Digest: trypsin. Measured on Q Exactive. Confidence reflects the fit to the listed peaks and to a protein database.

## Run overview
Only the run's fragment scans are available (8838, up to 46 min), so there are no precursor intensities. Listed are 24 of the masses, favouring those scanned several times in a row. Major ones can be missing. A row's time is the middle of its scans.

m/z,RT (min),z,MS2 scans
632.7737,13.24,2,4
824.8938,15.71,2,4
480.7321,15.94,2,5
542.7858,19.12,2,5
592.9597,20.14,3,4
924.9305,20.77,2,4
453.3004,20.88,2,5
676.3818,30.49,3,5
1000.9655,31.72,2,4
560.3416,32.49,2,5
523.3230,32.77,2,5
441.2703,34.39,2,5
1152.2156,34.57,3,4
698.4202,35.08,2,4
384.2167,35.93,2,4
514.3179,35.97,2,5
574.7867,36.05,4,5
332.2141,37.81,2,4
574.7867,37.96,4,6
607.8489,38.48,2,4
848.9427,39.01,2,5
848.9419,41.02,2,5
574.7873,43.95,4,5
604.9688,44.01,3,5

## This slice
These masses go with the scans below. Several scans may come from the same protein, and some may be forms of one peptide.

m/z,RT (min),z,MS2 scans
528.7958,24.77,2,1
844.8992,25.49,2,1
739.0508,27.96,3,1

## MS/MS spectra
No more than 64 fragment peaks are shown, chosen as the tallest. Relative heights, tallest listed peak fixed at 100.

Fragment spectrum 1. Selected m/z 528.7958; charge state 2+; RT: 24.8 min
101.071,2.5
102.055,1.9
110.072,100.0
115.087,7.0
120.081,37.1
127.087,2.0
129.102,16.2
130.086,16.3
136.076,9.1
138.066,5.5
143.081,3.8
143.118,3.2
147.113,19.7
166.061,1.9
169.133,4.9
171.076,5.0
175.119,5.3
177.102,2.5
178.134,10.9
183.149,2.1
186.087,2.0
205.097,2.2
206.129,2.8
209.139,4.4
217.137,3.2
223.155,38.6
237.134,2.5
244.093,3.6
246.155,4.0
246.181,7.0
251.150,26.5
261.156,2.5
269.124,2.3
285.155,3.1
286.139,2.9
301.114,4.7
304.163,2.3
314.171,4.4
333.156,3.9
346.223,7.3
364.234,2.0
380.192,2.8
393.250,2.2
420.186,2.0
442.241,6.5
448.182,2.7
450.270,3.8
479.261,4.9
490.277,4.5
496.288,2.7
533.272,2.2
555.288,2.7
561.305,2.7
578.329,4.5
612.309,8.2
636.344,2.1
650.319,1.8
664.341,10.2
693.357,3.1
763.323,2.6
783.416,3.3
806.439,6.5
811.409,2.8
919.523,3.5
Top candidate: HLLDQGFVK
Certainty: 99%
Close rivals: n/a
Explained peaks: 101.071 Imm-Q | 110.072 Imm-H | 120.081 Imm-F | 129.102 y1-H2O | 130.086 y1-NH3 | 147.113 y1 | 177.102 int(GF-CO) | 186.087 int(QG) | 205.097 int(GF) | 223.155 a2 | 244.093 int(DQ) | 246.181 y2 | 251.150 b2 | 301.114 int(DQG) | 304.163 b5++ | 333.156 int(QGF) | 346.223 b3-H2O | 364.234 b3 | 393.250 y3 | 448.182 int(DQGF) | 450.270 y4 | 479.261 b4 | 561.305 y5-NH3 | 578.329 y5 | 636.344 a6 | 664.341 b6 | 693.357 y6 | 783.416 a7 | 806.439 y7 | 811.409 b7 | 919.523 y8

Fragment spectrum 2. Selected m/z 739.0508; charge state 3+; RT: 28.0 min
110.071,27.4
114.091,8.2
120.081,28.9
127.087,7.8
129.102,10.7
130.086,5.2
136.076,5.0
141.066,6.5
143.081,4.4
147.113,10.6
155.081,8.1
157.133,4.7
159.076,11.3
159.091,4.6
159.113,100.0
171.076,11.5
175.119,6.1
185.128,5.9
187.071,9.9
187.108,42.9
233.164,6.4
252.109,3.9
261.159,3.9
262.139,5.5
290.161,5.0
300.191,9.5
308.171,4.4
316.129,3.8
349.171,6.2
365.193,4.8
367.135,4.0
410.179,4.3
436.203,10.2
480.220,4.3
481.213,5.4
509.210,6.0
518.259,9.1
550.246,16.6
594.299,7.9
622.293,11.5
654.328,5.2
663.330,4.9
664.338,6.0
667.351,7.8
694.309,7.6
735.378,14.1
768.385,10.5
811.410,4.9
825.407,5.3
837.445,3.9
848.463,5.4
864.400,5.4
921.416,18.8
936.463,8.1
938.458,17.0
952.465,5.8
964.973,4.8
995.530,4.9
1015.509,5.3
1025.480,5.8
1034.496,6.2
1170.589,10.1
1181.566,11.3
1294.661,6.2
Top candidate: SVLAADNHLIFIGSNINSSDK
Certainty: 99%
Close rivals: n/a
Explained peaks: 110.071 Imm-H | 120.081 Imm-F | 129.102 y1-H2O | 130.086 y1-NH3 | 143.081 int(AA) | 147.113 y1 | 157.133 int(LA-CO) | 159.076 int(AD-CO) | 159.113 a2 | 185.128 int(LA) | 187.071 int(AD) | 187.108 b2 | 233.164 int(IF-CO) | 252.109 int(NH) | 261.159 int(IF) | 262.139 y2 | 300.191 b3 | 349.171 y3 | 365.193 int(NHL) | 367.135 int(DNH) | 436.203 y4 | 480.220 int(DNHL) | 550.246 y5 | 663.330 y6 | 864.400 y8 | 1294.661 y12

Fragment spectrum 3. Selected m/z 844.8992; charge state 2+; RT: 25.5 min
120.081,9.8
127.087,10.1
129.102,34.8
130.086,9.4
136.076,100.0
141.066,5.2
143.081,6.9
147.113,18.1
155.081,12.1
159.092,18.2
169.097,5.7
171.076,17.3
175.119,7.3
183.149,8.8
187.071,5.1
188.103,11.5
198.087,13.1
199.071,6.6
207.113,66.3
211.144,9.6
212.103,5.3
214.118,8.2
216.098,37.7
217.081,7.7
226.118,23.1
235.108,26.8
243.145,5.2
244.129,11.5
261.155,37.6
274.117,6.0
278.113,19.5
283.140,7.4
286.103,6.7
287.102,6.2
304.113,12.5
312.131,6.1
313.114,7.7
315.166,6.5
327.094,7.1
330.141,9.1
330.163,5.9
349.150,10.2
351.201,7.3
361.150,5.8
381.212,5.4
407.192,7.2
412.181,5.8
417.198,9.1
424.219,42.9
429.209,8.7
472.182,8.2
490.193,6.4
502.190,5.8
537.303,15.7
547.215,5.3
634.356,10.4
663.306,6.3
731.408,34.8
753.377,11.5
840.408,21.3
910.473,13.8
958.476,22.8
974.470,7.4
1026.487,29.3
Top candidate: AYNTNVWSSEIYNK
Certainty: 99%
Close rivals: n/a
Explained peaks: 129.102 y1-H2O | 130.086 y1-NH3 | 136.076 Imm-Y | 147.113 y1 | 159.092 Imm-W | 188.103 int(NT-CO) | 198.087 int(NT-H2O) | 199.071 int(SE-H2O) | 207.113 a2 | 214.118 int(NV) | 216.098 int(NT) | 217.081 int(SE) | 235.108 b2 | 243.145 y2-H2O | 244.129 y2-NH3 | 261.155 y2 | 274.117 int(WS) | 278.113 int(YN) | 286.103 int(SSE-H2O) | 304.113 int(SSE) | 312.131 int(NTN-H2O) | 315.166 int(TNV) | 330.141 int(NTN) | 330.163 int(SEI) | 349.150 b3 | 361.150 int(WSS) | 407.192 y3-NH3 | 417.198 int(SSEI) | 424.219 y3 | 429.209 int(NTNV) | 490.193 int(WSSE) | 537.303 y4 | 547.215 b5-NH3 | 663.306 b6 | 753.377 y6 | 840.408 y7 | 1026.487 y8

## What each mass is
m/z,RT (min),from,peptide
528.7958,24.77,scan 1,HLLDQGFVK
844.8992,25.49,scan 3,AYNTNVWSSEIYNK
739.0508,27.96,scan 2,SVLAADNHLIFIGSNINSSDK